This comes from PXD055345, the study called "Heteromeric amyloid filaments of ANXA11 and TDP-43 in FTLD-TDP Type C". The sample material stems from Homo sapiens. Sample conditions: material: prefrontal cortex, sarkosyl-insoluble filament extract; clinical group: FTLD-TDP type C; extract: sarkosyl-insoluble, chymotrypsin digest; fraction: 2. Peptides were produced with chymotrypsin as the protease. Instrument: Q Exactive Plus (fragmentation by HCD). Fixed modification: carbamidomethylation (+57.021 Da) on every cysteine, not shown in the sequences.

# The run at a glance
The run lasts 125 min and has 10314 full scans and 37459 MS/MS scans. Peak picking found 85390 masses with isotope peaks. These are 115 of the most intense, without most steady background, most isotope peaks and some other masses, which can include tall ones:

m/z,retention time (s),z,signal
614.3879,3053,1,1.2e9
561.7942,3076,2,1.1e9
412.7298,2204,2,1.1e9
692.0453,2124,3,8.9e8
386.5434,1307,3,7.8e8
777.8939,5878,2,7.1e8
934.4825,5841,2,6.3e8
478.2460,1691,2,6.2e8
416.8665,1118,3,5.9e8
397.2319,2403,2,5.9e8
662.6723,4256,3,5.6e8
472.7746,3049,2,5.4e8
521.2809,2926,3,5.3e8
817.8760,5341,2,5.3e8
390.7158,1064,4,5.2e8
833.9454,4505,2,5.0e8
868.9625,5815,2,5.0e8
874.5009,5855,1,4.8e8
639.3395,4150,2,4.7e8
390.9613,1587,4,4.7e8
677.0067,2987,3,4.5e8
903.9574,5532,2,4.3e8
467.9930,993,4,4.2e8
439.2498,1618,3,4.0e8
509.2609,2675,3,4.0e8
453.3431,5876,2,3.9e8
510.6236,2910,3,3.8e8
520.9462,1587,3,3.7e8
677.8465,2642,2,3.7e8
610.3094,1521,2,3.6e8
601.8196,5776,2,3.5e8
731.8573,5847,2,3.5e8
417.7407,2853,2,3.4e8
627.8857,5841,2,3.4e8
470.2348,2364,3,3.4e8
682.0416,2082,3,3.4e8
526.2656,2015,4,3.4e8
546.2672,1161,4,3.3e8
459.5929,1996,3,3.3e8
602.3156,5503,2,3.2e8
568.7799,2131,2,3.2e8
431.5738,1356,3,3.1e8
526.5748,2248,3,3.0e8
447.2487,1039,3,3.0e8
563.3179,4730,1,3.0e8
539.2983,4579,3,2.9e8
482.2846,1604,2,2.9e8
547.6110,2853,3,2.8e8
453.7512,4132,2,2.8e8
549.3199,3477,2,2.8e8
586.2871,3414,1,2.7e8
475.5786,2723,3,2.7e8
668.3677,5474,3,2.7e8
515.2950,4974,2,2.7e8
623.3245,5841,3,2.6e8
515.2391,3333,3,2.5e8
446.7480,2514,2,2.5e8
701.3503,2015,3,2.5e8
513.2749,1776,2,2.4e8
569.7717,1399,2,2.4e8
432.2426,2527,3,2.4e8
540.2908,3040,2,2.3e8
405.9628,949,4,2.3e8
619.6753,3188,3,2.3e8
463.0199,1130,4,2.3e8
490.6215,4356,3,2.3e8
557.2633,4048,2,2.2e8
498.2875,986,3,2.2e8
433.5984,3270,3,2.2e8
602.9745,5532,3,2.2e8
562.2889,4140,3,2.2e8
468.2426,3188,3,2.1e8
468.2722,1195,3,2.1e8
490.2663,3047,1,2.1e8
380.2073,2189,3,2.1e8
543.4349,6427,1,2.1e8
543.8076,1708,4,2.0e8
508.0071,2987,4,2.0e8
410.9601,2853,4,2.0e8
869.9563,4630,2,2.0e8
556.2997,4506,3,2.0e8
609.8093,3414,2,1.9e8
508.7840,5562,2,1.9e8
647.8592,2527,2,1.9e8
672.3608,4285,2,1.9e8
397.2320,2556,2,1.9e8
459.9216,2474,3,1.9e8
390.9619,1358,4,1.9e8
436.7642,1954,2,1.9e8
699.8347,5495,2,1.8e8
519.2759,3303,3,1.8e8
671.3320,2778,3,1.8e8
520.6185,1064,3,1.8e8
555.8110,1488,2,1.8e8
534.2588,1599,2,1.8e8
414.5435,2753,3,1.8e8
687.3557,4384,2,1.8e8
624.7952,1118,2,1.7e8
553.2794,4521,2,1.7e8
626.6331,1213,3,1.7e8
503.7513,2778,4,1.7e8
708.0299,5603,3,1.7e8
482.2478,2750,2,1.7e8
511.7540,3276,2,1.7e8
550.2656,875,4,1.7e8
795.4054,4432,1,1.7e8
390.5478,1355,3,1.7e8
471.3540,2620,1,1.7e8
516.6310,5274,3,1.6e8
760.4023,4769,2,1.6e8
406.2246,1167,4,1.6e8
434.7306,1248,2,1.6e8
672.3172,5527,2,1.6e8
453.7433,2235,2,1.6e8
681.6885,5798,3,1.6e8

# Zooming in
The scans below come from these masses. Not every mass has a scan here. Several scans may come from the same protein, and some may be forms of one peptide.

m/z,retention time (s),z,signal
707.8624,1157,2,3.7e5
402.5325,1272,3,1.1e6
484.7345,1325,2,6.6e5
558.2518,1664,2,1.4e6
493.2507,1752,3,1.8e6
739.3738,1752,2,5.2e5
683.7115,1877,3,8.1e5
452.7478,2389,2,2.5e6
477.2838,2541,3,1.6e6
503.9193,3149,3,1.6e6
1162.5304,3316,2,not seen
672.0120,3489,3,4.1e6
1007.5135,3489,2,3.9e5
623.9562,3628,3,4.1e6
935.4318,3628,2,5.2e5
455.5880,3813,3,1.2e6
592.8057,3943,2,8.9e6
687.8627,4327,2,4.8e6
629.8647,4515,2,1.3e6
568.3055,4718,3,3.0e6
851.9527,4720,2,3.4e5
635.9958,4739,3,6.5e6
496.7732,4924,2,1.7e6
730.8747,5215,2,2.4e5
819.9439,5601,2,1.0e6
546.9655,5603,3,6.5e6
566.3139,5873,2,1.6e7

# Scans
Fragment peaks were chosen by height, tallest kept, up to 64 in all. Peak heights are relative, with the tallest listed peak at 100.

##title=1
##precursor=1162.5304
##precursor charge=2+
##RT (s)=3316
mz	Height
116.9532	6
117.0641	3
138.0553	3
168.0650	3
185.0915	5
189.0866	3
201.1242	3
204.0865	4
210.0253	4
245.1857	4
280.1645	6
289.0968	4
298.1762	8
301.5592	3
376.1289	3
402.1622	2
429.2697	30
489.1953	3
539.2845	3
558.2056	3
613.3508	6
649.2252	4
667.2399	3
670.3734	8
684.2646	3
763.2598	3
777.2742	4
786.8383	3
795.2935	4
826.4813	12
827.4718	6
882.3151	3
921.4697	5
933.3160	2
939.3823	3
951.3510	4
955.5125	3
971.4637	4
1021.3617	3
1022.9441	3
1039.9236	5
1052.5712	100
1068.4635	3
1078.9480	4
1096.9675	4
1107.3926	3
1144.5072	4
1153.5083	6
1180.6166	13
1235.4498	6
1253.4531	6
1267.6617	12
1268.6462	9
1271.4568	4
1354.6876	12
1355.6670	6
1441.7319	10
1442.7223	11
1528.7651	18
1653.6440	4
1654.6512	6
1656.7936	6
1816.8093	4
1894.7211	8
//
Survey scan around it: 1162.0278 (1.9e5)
Peptide matches:
* TSSGSSCQSSSSQPERGPSPSLL with an M+1 precursor, high, 99%
Ion assignments:
- 185.0915: internal PS
- 189.0866: b2
- 201.1242: internal SL
- 245.1857: y2
- 280.1645: internal PSL-H2O
- 289.0968: internal CQ
- 298.1762: internal PSL
- 376.1289: internal SCQ
- 402.1622: b5-H2O
- 429.2697: y4
- 489.1953: b6-H2O
- 613.3508: y6
- 649.2252: b7-H2O
- 667.2399: b7
- 670.3734: y7
- 777.2742: b8-H2O
- 795.2935: b8
- 826.4813: y8
- 882.3151: b9
- 939.3823: b19-NH3++
- 951.3510: b10-H2O
- 955.5125: y9
- 1039.9236: b21++
- 1052.5712: y10
- 1153.5083: prec-NH3++
- 1180.6166: y11
- 1253.4531: b13-H2O
- 1267.6617: y12
- 1271.4568: b13
- 1354.6876: y13
- 1441.7319: y14
- 1528.7651: y15
- 1653.6440: b16
- 1654.6512: b16 iso1
- 1656.7936: y16

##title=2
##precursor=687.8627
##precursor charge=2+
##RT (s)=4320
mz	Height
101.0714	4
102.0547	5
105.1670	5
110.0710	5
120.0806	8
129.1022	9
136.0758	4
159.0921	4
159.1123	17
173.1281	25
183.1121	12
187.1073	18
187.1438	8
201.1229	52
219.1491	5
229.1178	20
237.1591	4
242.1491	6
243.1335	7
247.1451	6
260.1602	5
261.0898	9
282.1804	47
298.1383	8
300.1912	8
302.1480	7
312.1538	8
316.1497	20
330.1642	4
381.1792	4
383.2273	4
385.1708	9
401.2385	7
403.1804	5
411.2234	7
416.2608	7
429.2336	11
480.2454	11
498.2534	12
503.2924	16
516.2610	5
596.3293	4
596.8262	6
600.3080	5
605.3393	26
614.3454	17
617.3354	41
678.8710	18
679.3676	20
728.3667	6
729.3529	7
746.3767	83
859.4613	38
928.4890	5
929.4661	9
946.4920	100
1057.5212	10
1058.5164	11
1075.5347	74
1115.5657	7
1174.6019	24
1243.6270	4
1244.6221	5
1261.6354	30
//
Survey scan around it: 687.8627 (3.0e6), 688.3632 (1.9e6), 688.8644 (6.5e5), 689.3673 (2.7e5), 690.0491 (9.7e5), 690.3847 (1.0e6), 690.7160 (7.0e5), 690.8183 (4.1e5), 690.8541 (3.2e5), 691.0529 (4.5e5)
Peptide matches:
* ISVESIENSRQL, high, 99%
Ion assignments:
- 101.0714: imm. Q
- 102.0547: imm. E
- 159.1123: internal SV-CO
- 173.1281: a2
- 183.1121: b2-H2O
- 187.1073: internal SV
- 201.1229: b2
- 229.1178: internal VE
- 242.1491: y2-H2O
- 243.1335: y2-NH3
- 260.1602: y2
- 282.1804: b3-H2O
- 298.1383: internal SVE-H2O
- 300.1912: b3
- 312.1538: internal ESI-H2O
- 316.1497: internal SVE
- 330.1642: internal ESI
- 401.2385: a4
- 403.1804: internal SVES
- 411.2234: b4-H2O
- 416.2608: y3
- 429.2336: b4
- 498.2534: b5-H2O
- 503.2924: y4
- 516.2610: b5
- 600.3080: y5-NH3
- 617.3354: y5
- 728.3667: y6-H2O
- 729.3529: y6-NH3
- 746.3767: y6
- 859.4613: y7
- 928.4890: y8-H2O
- 929.4661: y8-NH3
- 946.4920: y8
- 1057.5212: y9-H2O
- 1058.5164: y9-NH3
- 1075.5347: y9
- 1115.5657: b10
- 1174.6019: y10
- 1243.6270: b11
- 1244.6221: b11 iso1
- 1261.6354: y11

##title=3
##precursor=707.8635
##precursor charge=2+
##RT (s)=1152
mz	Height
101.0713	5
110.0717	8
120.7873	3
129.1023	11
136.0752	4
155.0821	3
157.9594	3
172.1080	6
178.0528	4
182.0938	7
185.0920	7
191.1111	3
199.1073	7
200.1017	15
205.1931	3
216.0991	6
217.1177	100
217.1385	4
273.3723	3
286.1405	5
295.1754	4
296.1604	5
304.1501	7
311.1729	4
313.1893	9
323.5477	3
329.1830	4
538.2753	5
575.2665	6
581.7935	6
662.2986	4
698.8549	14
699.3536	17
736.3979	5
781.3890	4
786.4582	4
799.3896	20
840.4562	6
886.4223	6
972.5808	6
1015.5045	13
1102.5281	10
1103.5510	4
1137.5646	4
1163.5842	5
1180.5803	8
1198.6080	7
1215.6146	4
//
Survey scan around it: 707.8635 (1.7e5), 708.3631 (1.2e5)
Peptide matches:
* QAISPKQSPSSSPT, high, 99%
Ion assignments:
- 101.0713: a1
- 172.1080: a2
- 182.0938: b2-H2O
- 185.0920: internal SP
- 199.1073: y2-H2O
- 200.1017: b2
- 216.0991: internal QS
- 217.1177: y2
- 286.1405: y3-H2O
- 295.1754: b3-H2O
- 296.1604: b3-NH3
- 304.1501: y3
- 313.1893: b3
- 575.2665: y6
- 662.2986: y7
- 698.8549: prec-H2O++
- 699.3536: prec-NH3++
- 736.3979: b7-NH3
- 840.4562: b8
- 1015.5045: y10
- 1102.5281: y11
- 1198.6080: b12
- 1215.6146: y12

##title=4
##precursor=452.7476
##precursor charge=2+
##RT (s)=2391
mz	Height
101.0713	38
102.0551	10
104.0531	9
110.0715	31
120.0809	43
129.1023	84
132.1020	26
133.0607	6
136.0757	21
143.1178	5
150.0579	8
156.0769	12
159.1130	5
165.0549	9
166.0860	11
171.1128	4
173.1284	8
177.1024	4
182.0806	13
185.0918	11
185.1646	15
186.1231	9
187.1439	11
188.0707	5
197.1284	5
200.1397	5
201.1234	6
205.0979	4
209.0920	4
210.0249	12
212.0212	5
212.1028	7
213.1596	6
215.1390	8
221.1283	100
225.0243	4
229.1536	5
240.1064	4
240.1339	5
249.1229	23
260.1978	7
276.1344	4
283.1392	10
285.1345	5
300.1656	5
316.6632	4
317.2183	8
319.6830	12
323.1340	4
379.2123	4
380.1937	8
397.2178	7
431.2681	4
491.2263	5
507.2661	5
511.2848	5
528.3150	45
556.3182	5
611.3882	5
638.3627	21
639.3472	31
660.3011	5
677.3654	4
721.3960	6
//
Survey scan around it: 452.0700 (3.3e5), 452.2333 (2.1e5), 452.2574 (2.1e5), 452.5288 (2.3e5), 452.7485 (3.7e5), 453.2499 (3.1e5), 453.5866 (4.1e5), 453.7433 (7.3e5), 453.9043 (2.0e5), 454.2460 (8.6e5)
Peptide matches:
* TFQPNGKL, high, 99%
Ion assignments:
- 101.0713: imm. Q
- 120.0809: imm. F
- 132.1020: y1
- 221.1283: a2
- 249.1229: b2
- 260.1978: y2
- 300.1656: internal NGK
- 317.2183: y3
- 397.2178: internal PNGK
- 511.2848: y5-NH3
- 528.3150: y5
- 639.3472: y6-NH3

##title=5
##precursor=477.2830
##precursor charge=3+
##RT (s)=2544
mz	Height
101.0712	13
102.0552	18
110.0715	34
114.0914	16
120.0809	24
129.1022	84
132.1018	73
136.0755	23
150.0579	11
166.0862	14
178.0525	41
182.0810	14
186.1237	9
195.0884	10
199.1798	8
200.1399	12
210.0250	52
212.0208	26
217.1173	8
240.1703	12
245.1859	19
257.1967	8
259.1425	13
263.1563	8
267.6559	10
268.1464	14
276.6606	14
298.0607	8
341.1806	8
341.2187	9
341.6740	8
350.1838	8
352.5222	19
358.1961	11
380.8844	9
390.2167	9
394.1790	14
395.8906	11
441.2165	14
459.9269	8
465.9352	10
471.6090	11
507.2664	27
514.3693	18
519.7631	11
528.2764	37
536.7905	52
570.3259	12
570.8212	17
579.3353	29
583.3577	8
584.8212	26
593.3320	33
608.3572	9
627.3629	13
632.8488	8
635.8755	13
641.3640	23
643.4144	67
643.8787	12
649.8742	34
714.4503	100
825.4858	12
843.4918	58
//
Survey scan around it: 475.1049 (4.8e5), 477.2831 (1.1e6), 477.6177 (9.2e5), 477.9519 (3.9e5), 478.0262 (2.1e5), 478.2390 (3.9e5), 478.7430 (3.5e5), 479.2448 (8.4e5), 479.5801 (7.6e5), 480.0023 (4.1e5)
Peptide matches:
* KKTTQEAERILL, high, 99%
Ion assignments:
- 101.0712: imm. Q
- 102.0552: imm. E
- 114.0914: y1-H2O
- 129.1022: b2++
- 132.1018: y1
- 240.1703: b2-NH3
- 245.1859: y2
- 257.1967: b2
- 341.2187: b3-NH3
- 350.1838: b6-NH3++
- 471.6090: prec-NH3+++
- 514.3693: y4
- 528.2764: b9-NH3++
- 536.7905: b9++
- 570.3259: b5-NH3
- 584.8212: b10-NH3++
- 593.3320: b10++
- 641.3640: b11-NH3++
- 643.4144: y5
- 649.8742: b11++
- 714.4503: y6
- 825.4858: y7-H2O
- 843.4918: y7

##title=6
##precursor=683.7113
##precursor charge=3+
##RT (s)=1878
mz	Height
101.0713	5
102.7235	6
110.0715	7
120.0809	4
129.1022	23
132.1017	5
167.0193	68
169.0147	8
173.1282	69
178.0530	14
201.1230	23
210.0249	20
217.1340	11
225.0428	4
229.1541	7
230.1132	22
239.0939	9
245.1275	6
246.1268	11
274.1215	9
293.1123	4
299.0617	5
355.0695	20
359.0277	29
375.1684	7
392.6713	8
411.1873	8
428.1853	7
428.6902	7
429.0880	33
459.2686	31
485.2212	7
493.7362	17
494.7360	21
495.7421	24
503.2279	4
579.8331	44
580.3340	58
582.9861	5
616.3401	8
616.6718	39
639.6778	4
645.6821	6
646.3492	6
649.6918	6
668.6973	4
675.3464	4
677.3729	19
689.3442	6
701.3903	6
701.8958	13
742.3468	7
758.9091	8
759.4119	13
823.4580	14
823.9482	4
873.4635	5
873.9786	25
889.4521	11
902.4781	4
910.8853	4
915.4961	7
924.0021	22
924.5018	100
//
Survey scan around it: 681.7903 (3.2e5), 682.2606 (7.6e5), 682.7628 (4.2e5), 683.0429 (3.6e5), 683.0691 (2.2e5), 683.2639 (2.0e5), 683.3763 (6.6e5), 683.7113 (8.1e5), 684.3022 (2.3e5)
Peptide matches:
* TVTTKDKDGRLVRTGSAEL with an M+2 precursor, fairly high, 90%
Ion assignments:
- 132.1017: y1
- 173.1282: a2
- 201.1230: b2
- 579.8331: y11++
- 580.3340: y11++ iso1
- 616.3401: y17+++
- 616.6718: y17+++ iso1
- 646.3492: b6
- 677.3729: prec-NH3+++
- 701.3903: y13++
- 701.8958: y13++ iso1
- 758.9091: y14++
- 759.4119: y14++ iso1
- 873.4635: y16++
- 889.4521: b8
- 915.4961: y17-NH3++
- 924.0021: y17++
- 924.5018: y17++ iso1

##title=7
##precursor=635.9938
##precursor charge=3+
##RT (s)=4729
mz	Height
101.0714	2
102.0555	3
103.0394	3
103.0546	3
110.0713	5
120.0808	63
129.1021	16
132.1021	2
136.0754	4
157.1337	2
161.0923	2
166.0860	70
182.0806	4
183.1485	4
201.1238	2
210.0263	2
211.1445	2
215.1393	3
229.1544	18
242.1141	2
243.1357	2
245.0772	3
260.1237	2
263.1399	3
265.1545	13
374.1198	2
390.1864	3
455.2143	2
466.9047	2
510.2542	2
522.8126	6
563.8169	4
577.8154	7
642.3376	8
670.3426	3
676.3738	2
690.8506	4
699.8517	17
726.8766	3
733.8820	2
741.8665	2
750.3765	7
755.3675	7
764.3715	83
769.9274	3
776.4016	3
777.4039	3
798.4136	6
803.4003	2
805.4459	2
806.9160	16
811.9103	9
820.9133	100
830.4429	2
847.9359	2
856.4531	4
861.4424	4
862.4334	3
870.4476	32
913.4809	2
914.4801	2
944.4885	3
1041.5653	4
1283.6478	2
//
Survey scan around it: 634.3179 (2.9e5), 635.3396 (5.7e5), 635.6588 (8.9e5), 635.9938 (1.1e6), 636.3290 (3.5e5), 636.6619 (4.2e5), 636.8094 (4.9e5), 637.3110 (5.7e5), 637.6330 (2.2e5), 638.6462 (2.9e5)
Peptide matches:
* STGGKRKDNPIEDELVF with an M+1 precursor, high, 99%
Ion assignments:
- 102.0555: imm. E
- 120.0808: imm. F
- 161.0923: a2
- 166.0860: y1
- 183.1485: internal PI-CO
- 211.1445: internal PI
- 215.1393: internal IE-CO
- 243.1357: internal IE
- 245.0772: internal ED
- 265.1545: y2
- 374.1198: internal EDE
- 455.2143: internal PIED
- 577.8154: b11++
- 642.3376: b12++
- 690.8506: b13-H2O++
- 699.8517: b13++
- 755.3675: b14-H2O++
- 764.3715: b14++
- 811.9103: b15-H2O++
- 820.9133: b15++
- 830.4429: b8
- 861.4424: b16-H2O++
- 870.4476: b16++
- 944.4885: b9

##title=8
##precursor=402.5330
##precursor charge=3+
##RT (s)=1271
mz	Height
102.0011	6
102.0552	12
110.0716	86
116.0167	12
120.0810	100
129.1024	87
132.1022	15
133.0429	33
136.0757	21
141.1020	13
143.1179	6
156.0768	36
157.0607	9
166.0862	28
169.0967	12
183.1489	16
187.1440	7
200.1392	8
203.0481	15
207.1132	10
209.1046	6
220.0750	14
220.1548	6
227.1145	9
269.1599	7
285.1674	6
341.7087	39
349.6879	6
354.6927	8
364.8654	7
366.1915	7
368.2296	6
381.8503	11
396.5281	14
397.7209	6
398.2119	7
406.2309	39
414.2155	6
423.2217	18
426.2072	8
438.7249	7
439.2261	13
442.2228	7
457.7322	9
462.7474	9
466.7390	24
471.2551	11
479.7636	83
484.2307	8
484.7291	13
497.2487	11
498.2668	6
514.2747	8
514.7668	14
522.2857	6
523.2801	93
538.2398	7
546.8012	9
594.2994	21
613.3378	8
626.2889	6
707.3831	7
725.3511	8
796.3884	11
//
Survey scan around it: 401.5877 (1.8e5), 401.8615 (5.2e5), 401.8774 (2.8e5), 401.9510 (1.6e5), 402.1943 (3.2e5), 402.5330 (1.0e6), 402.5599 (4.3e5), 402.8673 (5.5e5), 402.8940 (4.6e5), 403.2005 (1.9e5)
Peptide matches:
* CSFETRRHL, fairly high, 95%
Ion assignments:
- 102.0552: imm. E
- 110.0716: imm. H
- 120.0810: imm. F
- 132.1022: y1
- 133.0429: a1
- 220.0750: a2
- 269.1599: y2
- 341.7087: y5++
- 396.5281: prec-H2O+++
- 397.7209: y6-NH3++
- 406.2309: y6++
- 471.2551: y7-NH3++
- 479.7636: y7++
- 514.2747: y8-H2O++
- 514.7668: y8-NH3++
- 523.2801: y8++

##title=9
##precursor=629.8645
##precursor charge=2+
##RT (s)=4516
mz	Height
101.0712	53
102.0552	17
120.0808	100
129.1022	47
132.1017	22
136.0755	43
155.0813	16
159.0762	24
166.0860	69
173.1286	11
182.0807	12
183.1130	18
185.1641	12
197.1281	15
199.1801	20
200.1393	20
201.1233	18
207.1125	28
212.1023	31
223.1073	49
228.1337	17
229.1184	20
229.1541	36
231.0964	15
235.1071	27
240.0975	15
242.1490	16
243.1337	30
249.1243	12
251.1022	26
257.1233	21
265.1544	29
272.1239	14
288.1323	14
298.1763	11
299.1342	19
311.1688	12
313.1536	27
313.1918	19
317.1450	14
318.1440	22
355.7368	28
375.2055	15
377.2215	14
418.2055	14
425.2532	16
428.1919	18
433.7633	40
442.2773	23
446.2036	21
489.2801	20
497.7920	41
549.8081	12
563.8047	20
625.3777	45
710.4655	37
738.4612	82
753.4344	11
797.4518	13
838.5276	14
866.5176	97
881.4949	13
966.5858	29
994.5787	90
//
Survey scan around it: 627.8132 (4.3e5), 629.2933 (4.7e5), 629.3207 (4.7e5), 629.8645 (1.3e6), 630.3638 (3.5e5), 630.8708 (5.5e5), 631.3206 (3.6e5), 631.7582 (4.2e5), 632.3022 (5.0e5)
Peptide matches:
* ILRNQIQQVF, high, 99%
Ion assignments:
- 101.0712: imm. Q
- 120.0808: imm. F
- 166.0860: y1
- 199.1801: a2
- 265.1544: y2
- 313.1918: b5++
- 425.2532: b7-NH3++
- 433.7633: b7++
- 489.2801: b8-NH3++
- 497.7920: b8++
- 625.3777: b5
- 710.4655: a6
- 738.4612: b6
- 838.5276: a7
- 866.5176: b7
- 966.5858: a8
- 994.5787: b8

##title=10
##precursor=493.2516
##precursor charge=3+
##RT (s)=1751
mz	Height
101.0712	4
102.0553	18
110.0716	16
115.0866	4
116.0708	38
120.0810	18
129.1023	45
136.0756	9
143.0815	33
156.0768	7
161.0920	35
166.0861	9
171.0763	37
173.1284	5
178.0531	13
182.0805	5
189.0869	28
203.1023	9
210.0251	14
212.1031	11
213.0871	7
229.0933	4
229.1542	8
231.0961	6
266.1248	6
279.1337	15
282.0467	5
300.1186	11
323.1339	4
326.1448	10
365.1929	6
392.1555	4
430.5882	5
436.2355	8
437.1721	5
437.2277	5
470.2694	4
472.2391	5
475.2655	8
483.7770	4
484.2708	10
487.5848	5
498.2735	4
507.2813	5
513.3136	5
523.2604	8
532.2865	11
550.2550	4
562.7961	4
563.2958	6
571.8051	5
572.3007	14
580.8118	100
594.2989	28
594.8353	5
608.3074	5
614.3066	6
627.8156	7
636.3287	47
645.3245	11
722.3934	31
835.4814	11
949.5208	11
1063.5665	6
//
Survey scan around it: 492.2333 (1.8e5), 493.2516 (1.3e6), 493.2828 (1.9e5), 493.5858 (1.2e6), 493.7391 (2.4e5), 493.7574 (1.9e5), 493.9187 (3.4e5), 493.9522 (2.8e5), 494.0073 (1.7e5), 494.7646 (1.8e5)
Peptide matches:
* STEPNNLKARNSF, high, 99%
Ion assignments:
- 102.0553: imm. E
- 120.0810: imm. F
- 161.0920: a2
- 166.0861: y1
- 171.0763: b2-H2O
- 189.0869: b2
- 203.1023: internal TE-CO
- 212.1031: internal PN
- 213.0871: internal TE-H2O
- 229.0933: internal NN
- 231.0961: internal TE
- 300.1186: b3-H2O
- 326.1448: internal PNN
- 470.2694: internal NNLK
- 475.2655: y8++
- 523.2604: y4
- 532.2865: y9++
- 571.8051: y10-H2O++
- 572.3007: y10-NH3++
- 580.8118: y10++
- 594.2989: y5
- 636.3287: y11-H2O++
- 722.3934: y6
- 835.4814: y7
- 949.5208: y8
- 1063.5665: y9

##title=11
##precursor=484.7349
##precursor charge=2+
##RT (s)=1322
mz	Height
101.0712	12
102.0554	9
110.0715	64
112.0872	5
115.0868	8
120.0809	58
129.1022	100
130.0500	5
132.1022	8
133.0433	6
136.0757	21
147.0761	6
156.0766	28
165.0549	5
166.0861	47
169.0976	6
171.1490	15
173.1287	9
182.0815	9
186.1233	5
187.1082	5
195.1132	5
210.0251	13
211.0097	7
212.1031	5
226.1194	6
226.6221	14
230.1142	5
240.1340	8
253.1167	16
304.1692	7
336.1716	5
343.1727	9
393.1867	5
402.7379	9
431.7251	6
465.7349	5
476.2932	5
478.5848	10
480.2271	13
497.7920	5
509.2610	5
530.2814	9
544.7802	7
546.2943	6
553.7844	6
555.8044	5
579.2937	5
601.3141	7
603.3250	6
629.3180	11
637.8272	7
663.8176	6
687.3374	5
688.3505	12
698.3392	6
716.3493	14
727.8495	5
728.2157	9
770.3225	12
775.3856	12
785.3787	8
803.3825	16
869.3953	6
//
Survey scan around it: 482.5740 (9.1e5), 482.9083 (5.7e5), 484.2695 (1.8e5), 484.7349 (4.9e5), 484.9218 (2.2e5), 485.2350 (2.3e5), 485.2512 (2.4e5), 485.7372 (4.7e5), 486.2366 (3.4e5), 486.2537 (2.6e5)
Peptide matches:
* VVRNCSSF, high, 99%
Ion assignments:
- 112.0872: imm. R-NH3
- 120.0809: imm. F
- 133.0433: imm. C(cam)
- 166.0861: y1
- 171.1490: a2
- 253.1167: y2
- 393.1867: b7-H2O++
- 629.3180: b5
- 688.3505: a6
- 698.3392: b6-H2O
- 716.3493: b6
- 770.3225: y6
- 775.3856: a7
- 785.3787: b7-H2O
- 803.3825: b7
- 869.3953: y7

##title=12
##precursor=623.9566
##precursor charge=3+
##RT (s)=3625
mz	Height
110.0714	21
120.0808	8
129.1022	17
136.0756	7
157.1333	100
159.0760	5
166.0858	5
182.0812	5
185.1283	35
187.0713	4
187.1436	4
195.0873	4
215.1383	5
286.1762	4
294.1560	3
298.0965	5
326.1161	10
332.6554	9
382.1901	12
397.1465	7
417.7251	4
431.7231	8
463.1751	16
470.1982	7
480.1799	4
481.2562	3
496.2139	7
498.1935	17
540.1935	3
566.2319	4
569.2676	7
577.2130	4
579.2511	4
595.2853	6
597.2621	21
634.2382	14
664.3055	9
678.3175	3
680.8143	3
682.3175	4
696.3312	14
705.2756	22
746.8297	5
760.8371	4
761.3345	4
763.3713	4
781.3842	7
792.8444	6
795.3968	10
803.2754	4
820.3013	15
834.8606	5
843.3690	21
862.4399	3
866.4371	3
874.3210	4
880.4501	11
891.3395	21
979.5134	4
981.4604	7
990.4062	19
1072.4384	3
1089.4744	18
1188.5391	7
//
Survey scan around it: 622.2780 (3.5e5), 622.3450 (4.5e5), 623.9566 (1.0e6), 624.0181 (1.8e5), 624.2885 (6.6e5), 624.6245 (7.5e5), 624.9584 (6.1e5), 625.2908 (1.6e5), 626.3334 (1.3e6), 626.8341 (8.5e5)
Peptide matches:
* ALTSDGHVVVADAGNHCF, high, 99%
Ion assignments:
- 110.0714: imm. H
- 120.0808: imm. F
- 157.1333: a2
- 159.0760: internal AD-CO
- 166.0858: y1
- 185.1283: b2
- 187.0713: internal AD
- 187.1436: internal LT-CO
- 195.0873: internal GH
- 215.1383: internal LT
- 286.1762: b3
- 294.1560: internal GHV
- 298.0965: internal HC
- 326.1161: y2
- 332.6554: b7-H2O++
- 382.1901: b8-H2O++
- 397.1465: internal SDGH
- 431.7231: b9-H2O++
- 463.1751: y3
- 481.2562: b10-H2O++
- 577.2130: y4
- 634.2382: y5
- 664.3055: b7-H2O
- 682.3175: b7
- 705.2756: y6
- 763.3713: b8-H2O
- 781.3842: b8
- 792.8444: y15++
- 803.2754: y7-NH3
- 820.3013: y7
- 834.8606: y16-NH3++
- 843.3690: y16++
- 862.4399: b9-H2O
- 874.3210: y8-NH3
- 880.4501: b9
- 891.3395: y8
- 979.5134: b10
- 990.4062: y9
- 1089.4744: y10
- 1188.5391: y11

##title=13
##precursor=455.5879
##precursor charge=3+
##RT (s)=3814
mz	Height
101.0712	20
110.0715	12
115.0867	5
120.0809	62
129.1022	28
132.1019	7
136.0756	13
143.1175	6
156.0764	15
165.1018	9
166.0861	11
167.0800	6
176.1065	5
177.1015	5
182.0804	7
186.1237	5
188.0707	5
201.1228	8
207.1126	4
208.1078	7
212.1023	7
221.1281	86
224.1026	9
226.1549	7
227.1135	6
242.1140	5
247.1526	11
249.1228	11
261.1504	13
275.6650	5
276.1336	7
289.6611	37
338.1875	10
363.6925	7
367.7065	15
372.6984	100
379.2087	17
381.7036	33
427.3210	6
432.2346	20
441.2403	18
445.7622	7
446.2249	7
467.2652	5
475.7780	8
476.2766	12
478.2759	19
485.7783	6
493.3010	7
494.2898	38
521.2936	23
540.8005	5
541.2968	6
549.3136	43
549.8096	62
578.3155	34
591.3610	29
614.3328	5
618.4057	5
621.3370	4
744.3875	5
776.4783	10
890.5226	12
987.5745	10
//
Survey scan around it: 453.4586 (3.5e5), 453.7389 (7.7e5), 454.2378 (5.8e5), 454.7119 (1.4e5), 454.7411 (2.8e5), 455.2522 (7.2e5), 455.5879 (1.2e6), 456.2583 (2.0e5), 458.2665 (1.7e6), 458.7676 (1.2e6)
Peptide matches:
* TFQPNGKLVGRF with an M+1 precursor, high, 99%
Ion assignments:
- 101.0712: imm. Q
- 120.0809: imm. F
- 166.0861: y1
- 221.1281: a2
- 249.1228: b2
- 379.2087: y3
- 445.7622: y8++
- 478.2759: y4
- 485.7783: y9-NH3++
- 494.2898: y9++
- 549.8096: y10-NH3++
- 591.3610: y5
- 776.4783: y7
- 890.5226: y8
- 987.5745: y9

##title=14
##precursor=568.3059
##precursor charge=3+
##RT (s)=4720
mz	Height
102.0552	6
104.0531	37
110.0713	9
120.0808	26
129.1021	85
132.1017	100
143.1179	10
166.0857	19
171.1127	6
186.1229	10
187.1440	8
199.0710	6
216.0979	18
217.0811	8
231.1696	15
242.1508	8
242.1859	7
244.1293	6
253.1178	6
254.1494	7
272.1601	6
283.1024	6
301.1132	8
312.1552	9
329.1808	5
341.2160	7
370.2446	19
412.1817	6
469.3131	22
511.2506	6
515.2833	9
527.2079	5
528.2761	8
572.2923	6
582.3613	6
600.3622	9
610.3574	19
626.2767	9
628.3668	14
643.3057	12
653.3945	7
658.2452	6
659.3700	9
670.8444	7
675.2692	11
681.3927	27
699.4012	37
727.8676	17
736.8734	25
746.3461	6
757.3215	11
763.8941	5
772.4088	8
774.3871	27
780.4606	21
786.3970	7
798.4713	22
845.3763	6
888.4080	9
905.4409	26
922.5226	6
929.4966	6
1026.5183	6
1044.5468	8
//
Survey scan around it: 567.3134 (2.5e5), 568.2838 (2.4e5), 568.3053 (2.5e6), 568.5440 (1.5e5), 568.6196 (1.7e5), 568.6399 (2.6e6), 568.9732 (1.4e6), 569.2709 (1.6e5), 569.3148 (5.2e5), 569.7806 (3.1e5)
Peptide matches:
* ESIKGIAVMDKEGNVL, high, 99%
Ion assignments:
- 102.0552: a1
- 104.0531: imm. M
- 132.1017: y1
- 143.1179: internal GI-CO
- 171.1127: internal GI
- 186.1229: internal KG
- 199.0710: b2-H2O
- 217.0811: b2
- 231.1696: y2
- 242.1508: internal GIA
- 242.1859: internal IK
- 244.1293: internal DK
- 283.1024: internal EGN-H2O
- 301.1132: internal EGN
- 312.1552: b3-H2O
- 341.2160: internal GIAV
- 370.2446: internal KGIA
- 515.2833: b5
- 610.3574: b6-H2O
- 628.3668: b6
- 659.3700: y6
- 670.8444: b13-H2O++
- 681.3927: b7-H2O
- 699.4012: b7
- 727.8676: b14-H2O++
- 736.8734: b14++
- 774.3871: y7
- 780.4606: b8-H2O
- 786.3970: b15++
- 798.4713: b8
- 888.4080: y8-NH3
- 905.4409: y8
- 1026.5183: b10-H2O
- 1044.5468: b10

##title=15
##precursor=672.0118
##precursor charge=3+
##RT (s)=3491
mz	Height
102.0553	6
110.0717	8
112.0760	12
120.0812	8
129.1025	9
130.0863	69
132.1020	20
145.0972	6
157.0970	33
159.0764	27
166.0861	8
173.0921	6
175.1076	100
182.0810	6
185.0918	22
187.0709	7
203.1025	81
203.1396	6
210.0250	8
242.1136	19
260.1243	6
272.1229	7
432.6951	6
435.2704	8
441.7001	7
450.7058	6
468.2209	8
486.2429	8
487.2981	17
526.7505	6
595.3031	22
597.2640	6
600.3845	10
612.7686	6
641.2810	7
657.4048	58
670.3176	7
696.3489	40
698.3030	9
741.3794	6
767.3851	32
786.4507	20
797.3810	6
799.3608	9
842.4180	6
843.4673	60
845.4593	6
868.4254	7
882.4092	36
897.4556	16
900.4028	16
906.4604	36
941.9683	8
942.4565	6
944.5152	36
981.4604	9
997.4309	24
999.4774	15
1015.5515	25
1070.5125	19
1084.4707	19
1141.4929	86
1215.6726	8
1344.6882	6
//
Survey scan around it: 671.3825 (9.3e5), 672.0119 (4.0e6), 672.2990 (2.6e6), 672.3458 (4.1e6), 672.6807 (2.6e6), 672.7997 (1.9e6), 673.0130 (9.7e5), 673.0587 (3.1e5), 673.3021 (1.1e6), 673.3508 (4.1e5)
Peptide matches:
* TTSATAHETVATGEGLRQAL, high, 99%
Ion assignments:
- 102.0553: imm. E
- 110.0717: imm. H
- 132.1020: y1
- 145.0972: internal AT-CO
- 159.0764: internal SA
- 173.0921: internal AT
- 175.1076: a2
- 185.0918: b2-H2O
- 187.0709: internal GE
- 203.1025: b2
- 203.1396: y2
- 272.1229: b3-H2O
- 441.7001: b9-H2O++
- 450.7058: b9++
- 487.2981: y4
- 526.7505: b11-H2O++
- 600.3845: y5
- 657.4048: y6
- 670.3176: b7
- 741.3794: y14++
- 786.4507: y7
- 799.3608: b8
- 842.4180: b17++
- 843.4673: y8
- 897.4556: b18-H2O++
- 900.4028: b9
- 906.4604: b18++
- 941.9683: b19++
- 944.5152: y9
- 981.4604: b10-H2O
- 999.4774: b10
- 1015.5515: y10
- 1070.5125: b11
- 1215.6726: y12
Looks chimeric with: TTGSDDATCRLF (2+, m/z 672.30): y1 166.0861, b3 260.1243, y3 435.2704, y4 595.3031, y5 696.3489, y6 767.3851, y7 882.4092, y9 1084.4707, y10 1141.4929

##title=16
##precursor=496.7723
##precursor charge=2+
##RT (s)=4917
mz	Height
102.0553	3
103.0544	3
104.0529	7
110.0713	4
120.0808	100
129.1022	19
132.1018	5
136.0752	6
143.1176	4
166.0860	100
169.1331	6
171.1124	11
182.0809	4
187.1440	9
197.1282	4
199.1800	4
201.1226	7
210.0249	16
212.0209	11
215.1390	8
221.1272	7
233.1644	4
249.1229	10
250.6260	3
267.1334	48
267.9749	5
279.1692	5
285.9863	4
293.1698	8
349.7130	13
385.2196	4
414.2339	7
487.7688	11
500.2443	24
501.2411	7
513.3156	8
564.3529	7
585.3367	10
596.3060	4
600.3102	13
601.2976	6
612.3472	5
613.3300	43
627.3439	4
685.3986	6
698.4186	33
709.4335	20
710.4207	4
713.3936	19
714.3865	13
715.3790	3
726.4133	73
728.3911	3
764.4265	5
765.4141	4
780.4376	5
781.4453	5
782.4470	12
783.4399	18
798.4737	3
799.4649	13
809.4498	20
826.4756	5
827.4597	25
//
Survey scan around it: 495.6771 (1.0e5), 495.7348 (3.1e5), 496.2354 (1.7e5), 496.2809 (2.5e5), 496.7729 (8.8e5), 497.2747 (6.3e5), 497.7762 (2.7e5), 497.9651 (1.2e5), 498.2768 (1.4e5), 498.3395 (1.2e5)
Peptide matches:
* VERDILTF, fairly high, 95%
Ion assignments:
- 102.0553: imm. E
- 120.0808: imm. F
- 166.0860: y1
- 187.1440: internal LT-CO
- 197.1282: internal LT-H2O
- 201.1226: a2
- 215.1390: internal LT
- 249.1229: y2-H2O
- 250.6260: b4++
- 267.1334: y2
- 385.2196: b3
- 414.2339: b7++
- 487.7688: prec-H2O++
- 500.2443: b4
- 585.3367: a5
- 596.3060: b5-NH3
- 613.3300: b5
- 698.4186: a6
- 726.4133: b6
- 764.4265: y6
- 799.4649: a7
- 809.4498: b7-H2O
- 827.4597: b7

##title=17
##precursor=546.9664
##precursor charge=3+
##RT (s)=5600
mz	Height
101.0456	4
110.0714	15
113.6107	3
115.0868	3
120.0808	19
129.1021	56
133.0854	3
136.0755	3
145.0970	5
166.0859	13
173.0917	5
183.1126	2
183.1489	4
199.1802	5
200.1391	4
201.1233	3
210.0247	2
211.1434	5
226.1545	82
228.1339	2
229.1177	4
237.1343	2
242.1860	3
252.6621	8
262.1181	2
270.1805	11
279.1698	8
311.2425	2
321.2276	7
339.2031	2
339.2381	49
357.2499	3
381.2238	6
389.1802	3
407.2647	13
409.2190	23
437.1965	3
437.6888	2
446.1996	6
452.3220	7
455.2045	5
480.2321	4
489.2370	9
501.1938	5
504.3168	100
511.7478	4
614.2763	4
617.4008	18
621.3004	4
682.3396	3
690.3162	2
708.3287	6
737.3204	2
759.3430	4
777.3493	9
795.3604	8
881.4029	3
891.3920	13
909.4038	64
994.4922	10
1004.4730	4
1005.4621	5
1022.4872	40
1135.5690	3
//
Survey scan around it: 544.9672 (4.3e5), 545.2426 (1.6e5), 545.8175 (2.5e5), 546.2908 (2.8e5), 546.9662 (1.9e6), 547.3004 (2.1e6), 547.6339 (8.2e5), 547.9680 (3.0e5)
Peptide matches:
* ATVHPDSSNLIPKLF, high, 99%
Ion assignments:
- 110.0714: imm. H
- 120.0808: imm. F
- 145.0970: a2
- 166.0859: y1
- 173.0917: b2
- 183.1126: internal TV-H2O
- 183.1489: internal IP-CO
- 200.1391: internal NL-CO
- 201.1233: internal TV
- 211.1434: internal IP
- 226.1545: internal PK
- 228.1339: internal NL
- 237.1343: internal VH
- 242.1860: internal KL
- 252.6621: y4++
- 279.1698: y2
- 339.2381: internal IPK
- 381.2238: a4
- 389.1802: b8-H2O++
- 407.2647: y3
- 409.2190: b4
- 446.1996: b9-H2O++
- 452.3220: internal LIPK
- 455.2045: b9++
- 501.1938: internal PDSSN
- 504.3168: y4
- 511.7478: b10++
- 614.2763: internal PDSSNL
- 617.4008: y5
- 621.3004: b6
- 690.3162: b7-H2O
- 708.3287: b7
- 777.3493: b8-H2O
- 795.3604: b8
- 891.3920: b9-H2O
- 909.4038: b9
- 994.4922: a10
- 1004.4730: b10-H2O
- 1005.4621: b10-NH3
- 1022.4872: b10
- 1135.5690: b11

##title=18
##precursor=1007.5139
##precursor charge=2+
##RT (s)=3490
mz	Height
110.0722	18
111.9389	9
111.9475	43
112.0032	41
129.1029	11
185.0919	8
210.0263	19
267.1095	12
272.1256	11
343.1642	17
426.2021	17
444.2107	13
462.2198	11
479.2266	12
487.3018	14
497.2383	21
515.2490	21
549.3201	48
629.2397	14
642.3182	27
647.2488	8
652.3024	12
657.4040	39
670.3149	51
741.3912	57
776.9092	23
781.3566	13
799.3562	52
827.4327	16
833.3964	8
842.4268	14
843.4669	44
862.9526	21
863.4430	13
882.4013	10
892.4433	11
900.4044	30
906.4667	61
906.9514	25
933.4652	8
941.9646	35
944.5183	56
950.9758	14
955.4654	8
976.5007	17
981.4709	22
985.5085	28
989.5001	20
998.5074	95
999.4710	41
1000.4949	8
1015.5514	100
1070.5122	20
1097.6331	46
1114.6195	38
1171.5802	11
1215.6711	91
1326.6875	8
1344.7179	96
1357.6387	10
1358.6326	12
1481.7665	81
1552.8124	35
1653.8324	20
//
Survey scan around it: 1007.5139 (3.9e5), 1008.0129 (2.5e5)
Same neutral mass as scan 15, at another charge and at about the same time. Recurring here: scan 15's b19++, y4, y6, y8, y9, y10, y12 and y14++.
Peptide matches:
* TTSATAHETVATGEGLRQAL, high, 99%
Ion assignments:
- 110.0722: imm. H
- 185.0919: b2-H2O
- 267.1095: internal HE
- 272.1256: b3-H2O
- 343.1642: b4-H2O
- 444.2107: b5-H2O
- 462.2198: b5
- 487.3018: y4
- 515.2490: b6-H2O
- 642.3182: a7
- 652.3024: b7-H2O
- 657.4040: y6
- 670.3149: b7
- 741.3912: y14++
- 776.9092: y15++
- 781.3566: b8-H2O
- 799.3562: b8
- 827.4327: y16++
- 842.4268: b17++
- 843.4669: y8
- 862.9526: y17++
- 882.4013: b9-H2O
- 900.4044: b9
- 906.4667: y18++
- 933.4652: b19-NH3++
- 941.9646: b19++
- 944.5183: y9
- 981.4709: b10-H2O
- 998.5074: prec-H2O++
- 999.4710: b10
- 1015.5514: y10
- 1070.5122: b11
- 1114.6195: y11
- 1215.6711: y12
- 1326.6875: y13-H2O
- 1344.7179: y13
- 1357.6387: b14
- 1358.6326: b14 iso1
- 1481.7665: y14
- 1552.8124: y15
- 1653.8324: y16

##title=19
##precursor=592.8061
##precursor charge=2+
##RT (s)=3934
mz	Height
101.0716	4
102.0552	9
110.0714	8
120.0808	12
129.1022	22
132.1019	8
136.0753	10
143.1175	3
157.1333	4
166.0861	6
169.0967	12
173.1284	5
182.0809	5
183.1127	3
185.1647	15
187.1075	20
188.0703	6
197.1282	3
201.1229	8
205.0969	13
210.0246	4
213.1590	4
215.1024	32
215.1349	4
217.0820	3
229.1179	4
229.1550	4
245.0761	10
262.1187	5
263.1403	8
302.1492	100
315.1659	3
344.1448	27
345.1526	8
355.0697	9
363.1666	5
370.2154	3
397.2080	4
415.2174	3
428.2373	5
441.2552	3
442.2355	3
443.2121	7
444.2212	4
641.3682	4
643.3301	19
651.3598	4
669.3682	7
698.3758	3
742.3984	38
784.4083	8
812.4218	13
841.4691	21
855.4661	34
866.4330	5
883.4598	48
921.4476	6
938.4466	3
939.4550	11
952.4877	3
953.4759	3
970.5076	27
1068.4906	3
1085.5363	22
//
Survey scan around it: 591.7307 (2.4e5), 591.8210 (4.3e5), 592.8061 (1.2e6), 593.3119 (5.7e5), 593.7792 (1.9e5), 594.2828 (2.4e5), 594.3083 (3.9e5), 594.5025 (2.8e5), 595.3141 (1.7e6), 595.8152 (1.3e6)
Peptide matches:
* VDEVVRNAPW, high, 99%
Ion assignments:
- 102.0552: imm. E
- 169.0967: internal AP
- 187.1075: a2
- 201.1229: internal EV-CO
- 205.0969: y1
- 215.1024: b2
- 217.0820: internal DE-CO
- 229.1179: internal EV
- 245.0761: internal DE
- 302.1492: y2
- 344.1448: b3
- 415.2174: a4
- 441.2552: internal VRNA
- 442.2355: b8++
- 443.2121: b4
- 643.3301: y5
- 698.3758: b6
- 742.3984: y6
- 812.4218: b7
- 841.4691: y7
- 855.4661: a8
- 866.4330: b8-NH3
- 883.4598: b8
- 953.4759: y8-NH3
- 970.5076: y8
- 1085.5363: y9

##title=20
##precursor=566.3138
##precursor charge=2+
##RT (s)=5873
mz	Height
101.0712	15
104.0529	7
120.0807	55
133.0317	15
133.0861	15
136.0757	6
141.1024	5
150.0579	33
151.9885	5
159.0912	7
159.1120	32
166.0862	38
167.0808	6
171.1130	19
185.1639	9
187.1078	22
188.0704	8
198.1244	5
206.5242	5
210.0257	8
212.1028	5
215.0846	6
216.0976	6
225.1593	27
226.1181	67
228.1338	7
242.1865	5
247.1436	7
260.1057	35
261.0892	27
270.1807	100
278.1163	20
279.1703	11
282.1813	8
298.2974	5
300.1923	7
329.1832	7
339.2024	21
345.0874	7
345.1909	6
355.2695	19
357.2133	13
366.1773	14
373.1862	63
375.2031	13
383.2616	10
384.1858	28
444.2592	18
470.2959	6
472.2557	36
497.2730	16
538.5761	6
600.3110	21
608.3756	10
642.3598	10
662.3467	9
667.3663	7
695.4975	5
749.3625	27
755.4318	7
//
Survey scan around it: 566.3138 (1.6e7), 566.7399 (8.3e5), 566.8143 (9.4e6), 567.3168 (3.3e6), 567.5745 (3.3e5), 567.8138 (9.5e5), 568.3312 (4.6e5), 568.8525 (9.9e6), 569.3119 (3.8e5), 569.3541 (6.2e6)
Peptide matches:
* LGVIPQFVQM, high, 99%
Ion assignments:
- 101.0712: imm. Q
- 104.0529: imm. M
- 120.0807: imm. F
- 150.0579: y1
- 171.1130: b2
- 242.1865: a3
- 260.1057: y2-H2O
- 261.0892: y2-NH3
- 270.1807: b3
- 278.1163: y2
- 339.2024: internal IPQ
- 355.2695: a4
- 373.1862: internal PQF
- 375.2031: internal QFV
- 383.2616: b4
- 472.2557: internal PQFV
- 600.3110: internal PQFVQ
- 608.3756: b6
- 749.3625: y6

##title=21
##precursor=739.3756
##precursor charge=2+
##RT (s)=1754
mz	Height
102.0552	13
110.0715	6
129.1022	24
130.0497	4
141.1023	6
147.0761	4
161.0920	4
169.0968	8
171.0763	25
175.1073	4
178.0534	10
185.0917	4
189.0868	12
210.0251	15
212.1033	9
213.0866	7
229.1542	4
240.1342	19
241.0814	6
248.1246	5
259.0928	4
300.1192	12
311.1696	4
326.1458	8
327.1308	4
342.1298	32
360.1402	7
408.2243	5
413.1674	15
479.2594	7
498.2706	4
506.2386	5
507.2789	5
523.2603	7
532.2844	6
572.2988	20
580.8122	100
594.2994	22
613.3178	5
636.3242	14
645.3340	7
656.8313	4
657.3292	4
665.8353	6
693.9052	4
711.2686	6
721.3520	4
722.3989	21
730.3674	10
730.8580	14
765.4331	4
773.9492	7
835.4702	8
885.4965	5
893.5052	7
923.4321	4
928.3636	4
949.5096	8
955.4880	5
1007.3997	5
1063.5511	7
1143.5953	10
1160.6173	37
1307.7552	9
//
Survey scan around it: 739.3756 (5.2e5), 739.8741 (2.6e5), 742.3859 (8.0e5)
Same neutral mass as scan 10, at another charge and at about the same time. The peaks in common include scan 10's y4, y5, y6, y7, y8, y9, y9++ and y10++.
Peptide matches:
* STEPNNLKARNSF, high, 99%
Ion assignments:
- 102.0552: imm. E
- 161.0920: a2
- 171.0763: b2-H2O
- 189.0868: b2
- 212.1033: internal PN
- 300.1192: b3-H2O
- 326.1458: internal PNN
- 506.2386: y4-NH3
- 523.2603: y4
- 532.2844: y9++
- 572.2988: y10-NH3++
- 580.8122: y10++
- 594.2994: y5
- 613.3178: b11++
- 636.3242: y11-H2O++
- 645.3340: y11++
- 656.8313: b12++
- 657.3292: b12++ iso1
- 722.3989: y6
- 730.3674: prec-H2O++
- 730.8580: prec-NH3++
- 835.4702: y7
- 949.5096: y8
- 955.4880: b9
- 1063.5511: y9
- 1143.5953: y10-NH3
- 1160.6173: y10

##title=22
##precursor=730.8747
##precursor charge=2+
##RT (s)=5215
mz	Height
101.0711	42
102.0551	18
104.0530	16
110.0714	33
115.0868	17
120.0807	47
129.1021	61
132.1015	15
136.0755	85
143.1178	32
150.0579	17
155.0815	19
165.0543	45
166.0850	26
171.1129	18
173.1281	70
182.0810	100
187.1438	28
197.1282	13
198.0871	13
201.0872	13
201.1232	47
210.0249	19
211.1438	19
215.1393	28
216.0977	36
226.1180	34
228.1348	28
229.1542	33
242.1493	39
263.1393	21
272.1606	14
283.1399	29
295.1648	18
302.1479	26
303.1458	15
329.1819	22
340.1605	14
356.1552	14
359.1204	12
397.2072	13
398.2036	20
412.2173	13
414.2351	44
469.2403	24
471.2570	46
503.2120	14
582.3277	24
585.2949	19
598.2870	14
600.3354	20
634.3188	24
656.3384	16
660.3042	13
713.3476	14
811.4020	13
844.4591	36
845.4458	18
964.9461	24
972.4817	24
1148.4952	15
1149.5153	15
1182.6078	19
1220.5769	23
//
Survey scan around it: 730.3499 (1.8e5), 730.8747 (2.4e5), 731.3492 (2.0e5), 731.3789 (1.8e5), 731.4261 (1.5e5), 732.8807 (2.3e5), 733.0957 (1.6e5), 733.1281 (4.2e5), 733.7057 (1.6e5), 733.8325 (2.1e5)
Peptide matches:
* INTSAEPLYGPQGL with an M+1 precursor, high, 99%
Ion assignments:
- 101.0711: imm. Q
- 102.0551: imm. E
- 132.1015: y1
- 136.0755: imm. Y
- 171.1129: y2-H2O
- 228.1348: b2
- 283.1399: internal GPQ
- 329.1819: b3
- 340.1605: internal GPQG
- 397.2072: y4-NH3
- 398.2036: b4-H2O
- 414.2351: y4
- 469.2403: b5-H2O
- 471.2570: y5
- 598.2870: b6-H2O
- 634.3188: y6
- 656.3384: internal PLYGPQ
- 713.3476: b7
- 844.4591: y8

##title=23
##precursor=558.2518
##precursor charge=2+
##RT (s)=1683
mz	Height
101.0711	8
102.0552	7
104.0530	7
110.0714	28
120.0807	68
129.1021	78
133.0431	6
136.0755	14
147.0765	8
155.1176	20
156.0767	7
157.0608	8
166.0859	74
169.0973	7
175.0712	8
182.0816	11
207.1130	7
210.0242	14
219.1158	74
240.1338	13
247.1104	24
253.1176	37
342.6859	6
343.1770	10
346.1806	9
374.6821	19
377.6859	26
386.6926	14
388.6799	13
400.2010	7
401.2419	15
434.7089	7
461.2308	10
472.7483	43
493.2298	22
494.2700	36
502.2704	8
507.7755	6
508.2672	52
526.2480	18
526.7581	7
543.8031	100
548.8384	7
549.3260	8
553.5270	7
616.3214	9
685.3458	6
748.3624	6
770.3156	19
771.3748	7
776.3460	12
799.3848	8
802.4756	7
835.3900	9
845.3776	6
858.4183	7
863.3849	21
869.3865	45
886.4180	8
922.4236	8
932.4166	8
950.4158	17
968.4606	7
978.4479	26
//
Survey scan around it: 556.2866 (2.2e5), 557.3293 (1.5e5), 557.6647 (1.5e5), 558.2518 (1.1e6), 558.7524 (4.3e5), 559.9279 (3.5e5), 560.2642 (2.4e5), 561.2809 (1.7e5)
Compared with scan 11, the neutral mass is about 147.03 Da heavier. The peaks in common include scan 11's y1, y2, y6 and y7. Shifted by that mass: that scan's b5 to 776.3460 (b6 here), b6 to 863.3849 (b7 here), b7 to 950.4158 (b8 here).
Peptide matches:
* M[Oxidation]VVRNCSSF, high, 99%
Ion assignments:
- 104.0530: imm. M
- 120.0807: imm. F
- 133.0431: imm. C(cam)
- 166.0859: y1
- 219.1158: a2
- 247.1104: b2
- 253.1176: y2
- 346.1806: b3
- 388.6799: b6++
- 526.2480: prec-CH4SO++
- 616.3214: b5
- 748.3624: a6
- 770.3156: y6
- 776.3460: b6
- 799.3848: b7-CH4SO
- 835.3900: a7
- 845.3776: b7-H2O
- 863.3849: b7
- 869.3865: y7
- 886.4180: b8-CH4SO
- 922.4236: a8
- 950.4158: b8
- 968.4606: y8

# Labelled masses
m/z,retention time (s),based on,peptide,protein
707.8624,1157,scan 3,QAISPKQSPSSSPT,PCYT1A
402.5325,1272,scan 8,CSFETRRHL,MAST3 (or a close relative)
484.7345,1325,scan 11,VVRNCSSF,RPL28
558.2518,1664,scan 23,M[Oxidation]VVRNCSSF,RPL28
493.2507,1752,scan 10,STEPNNLKARNSF,RPL28
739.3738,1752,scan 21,STEPNNLKARNSF,RPL28
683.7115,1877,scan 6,TVTTKDKDGRLVRTGSAEL with an M+2 precursor,TRIM3
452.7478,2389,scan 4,TFQPNGKL,TRIM3
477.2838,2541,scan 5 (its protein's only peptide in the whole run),KKTTQEAERILL,PPHLN1 (rests on one peptide)
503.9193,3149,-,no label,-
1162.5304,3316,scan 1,TSSGSSCQSSSSQPERGPSPSLL with an M+1 precursor,MAST3
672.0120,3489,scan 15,TTSATAHETVATGEGLRQAL,TRIM3
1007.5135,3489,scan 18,TTSATAHETVATGEGLRQAL,TRIM3
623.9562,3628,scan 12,ALTSDGHVVVADAGNHCF,TRIM3
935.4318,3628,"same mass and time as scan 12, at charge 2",ALTSDGHVVVADAGNHCF,TRIM3
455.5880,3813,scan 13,TFQPNGKLVGRF with an M+1 precursor,TRIM3
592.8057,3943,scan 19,VDEVVRNAPW,PCYT1A
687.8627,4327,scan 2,ISVESIENSRQL,SFXN4
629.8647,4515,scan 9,ILRNQIQQVF,MAST3
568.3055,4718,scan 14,ESIKGIAVMDKEGNVL,SFXN4
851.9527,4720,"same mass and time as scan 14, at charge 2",ESIKGIAVMDKEGNVL,SFXN4
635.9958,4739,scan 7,STGGKRKDNPIEDELVF with an M+1 precursor,TRIM3
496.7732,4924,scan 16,VERDILTF,MAST3 (or a close relative)
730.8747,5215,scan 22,INTSAEPLYGPQGL with an M+1 precursor,TRIM3
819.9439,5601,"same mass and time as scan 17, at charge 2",ATVHPDSSNLIPKLF,SFXN4
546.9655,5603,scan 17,ATVHPDSSNLIPKLF,SFXN4
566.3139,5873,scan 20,LGVIPQFVQM,SFXN4

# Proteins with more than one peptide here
- Scans 1, 8, 9 and 16: 4 peptides of Microtubule-associated serine/threonine-protein kinase 3 (MAST3, O60307). These scans cover residues 404-421, 432-440 and 756-778 of its 1309 residues. 2 of the peptides could also come from a close relative.
- Scans 2, 14, 17 and 20: 4 peptides of Sideroflexin-4 (SFXN4, Q6P4A7). These scans cover residues 57-68, 94-108, 178-187 and 220-235 of its 337 residues.
- Scans 3 and 19: 2 peptides of Choline-phosphate cytidylyltransferase A (PCYT1A, P49585). These scans cover residues 142-151 and 312-325 of its 367 residues.
- Scans 4, 6, 7, 12, 13, 15, 18 and 22: 7 peptides of Tripartite motif-containing protein 3 (TRIM3, O75382). These scans cover residues 317-336, 344-362, 458-474, 601-612 and 706-737 of its 744 residues.
- Scans 10, 11, 21 and 23: 3 peptides of Large ribosomal subunit protein eL28 (RPL28, P46779). These scans cover residues 8-16 and 26-38 of its 137 residues.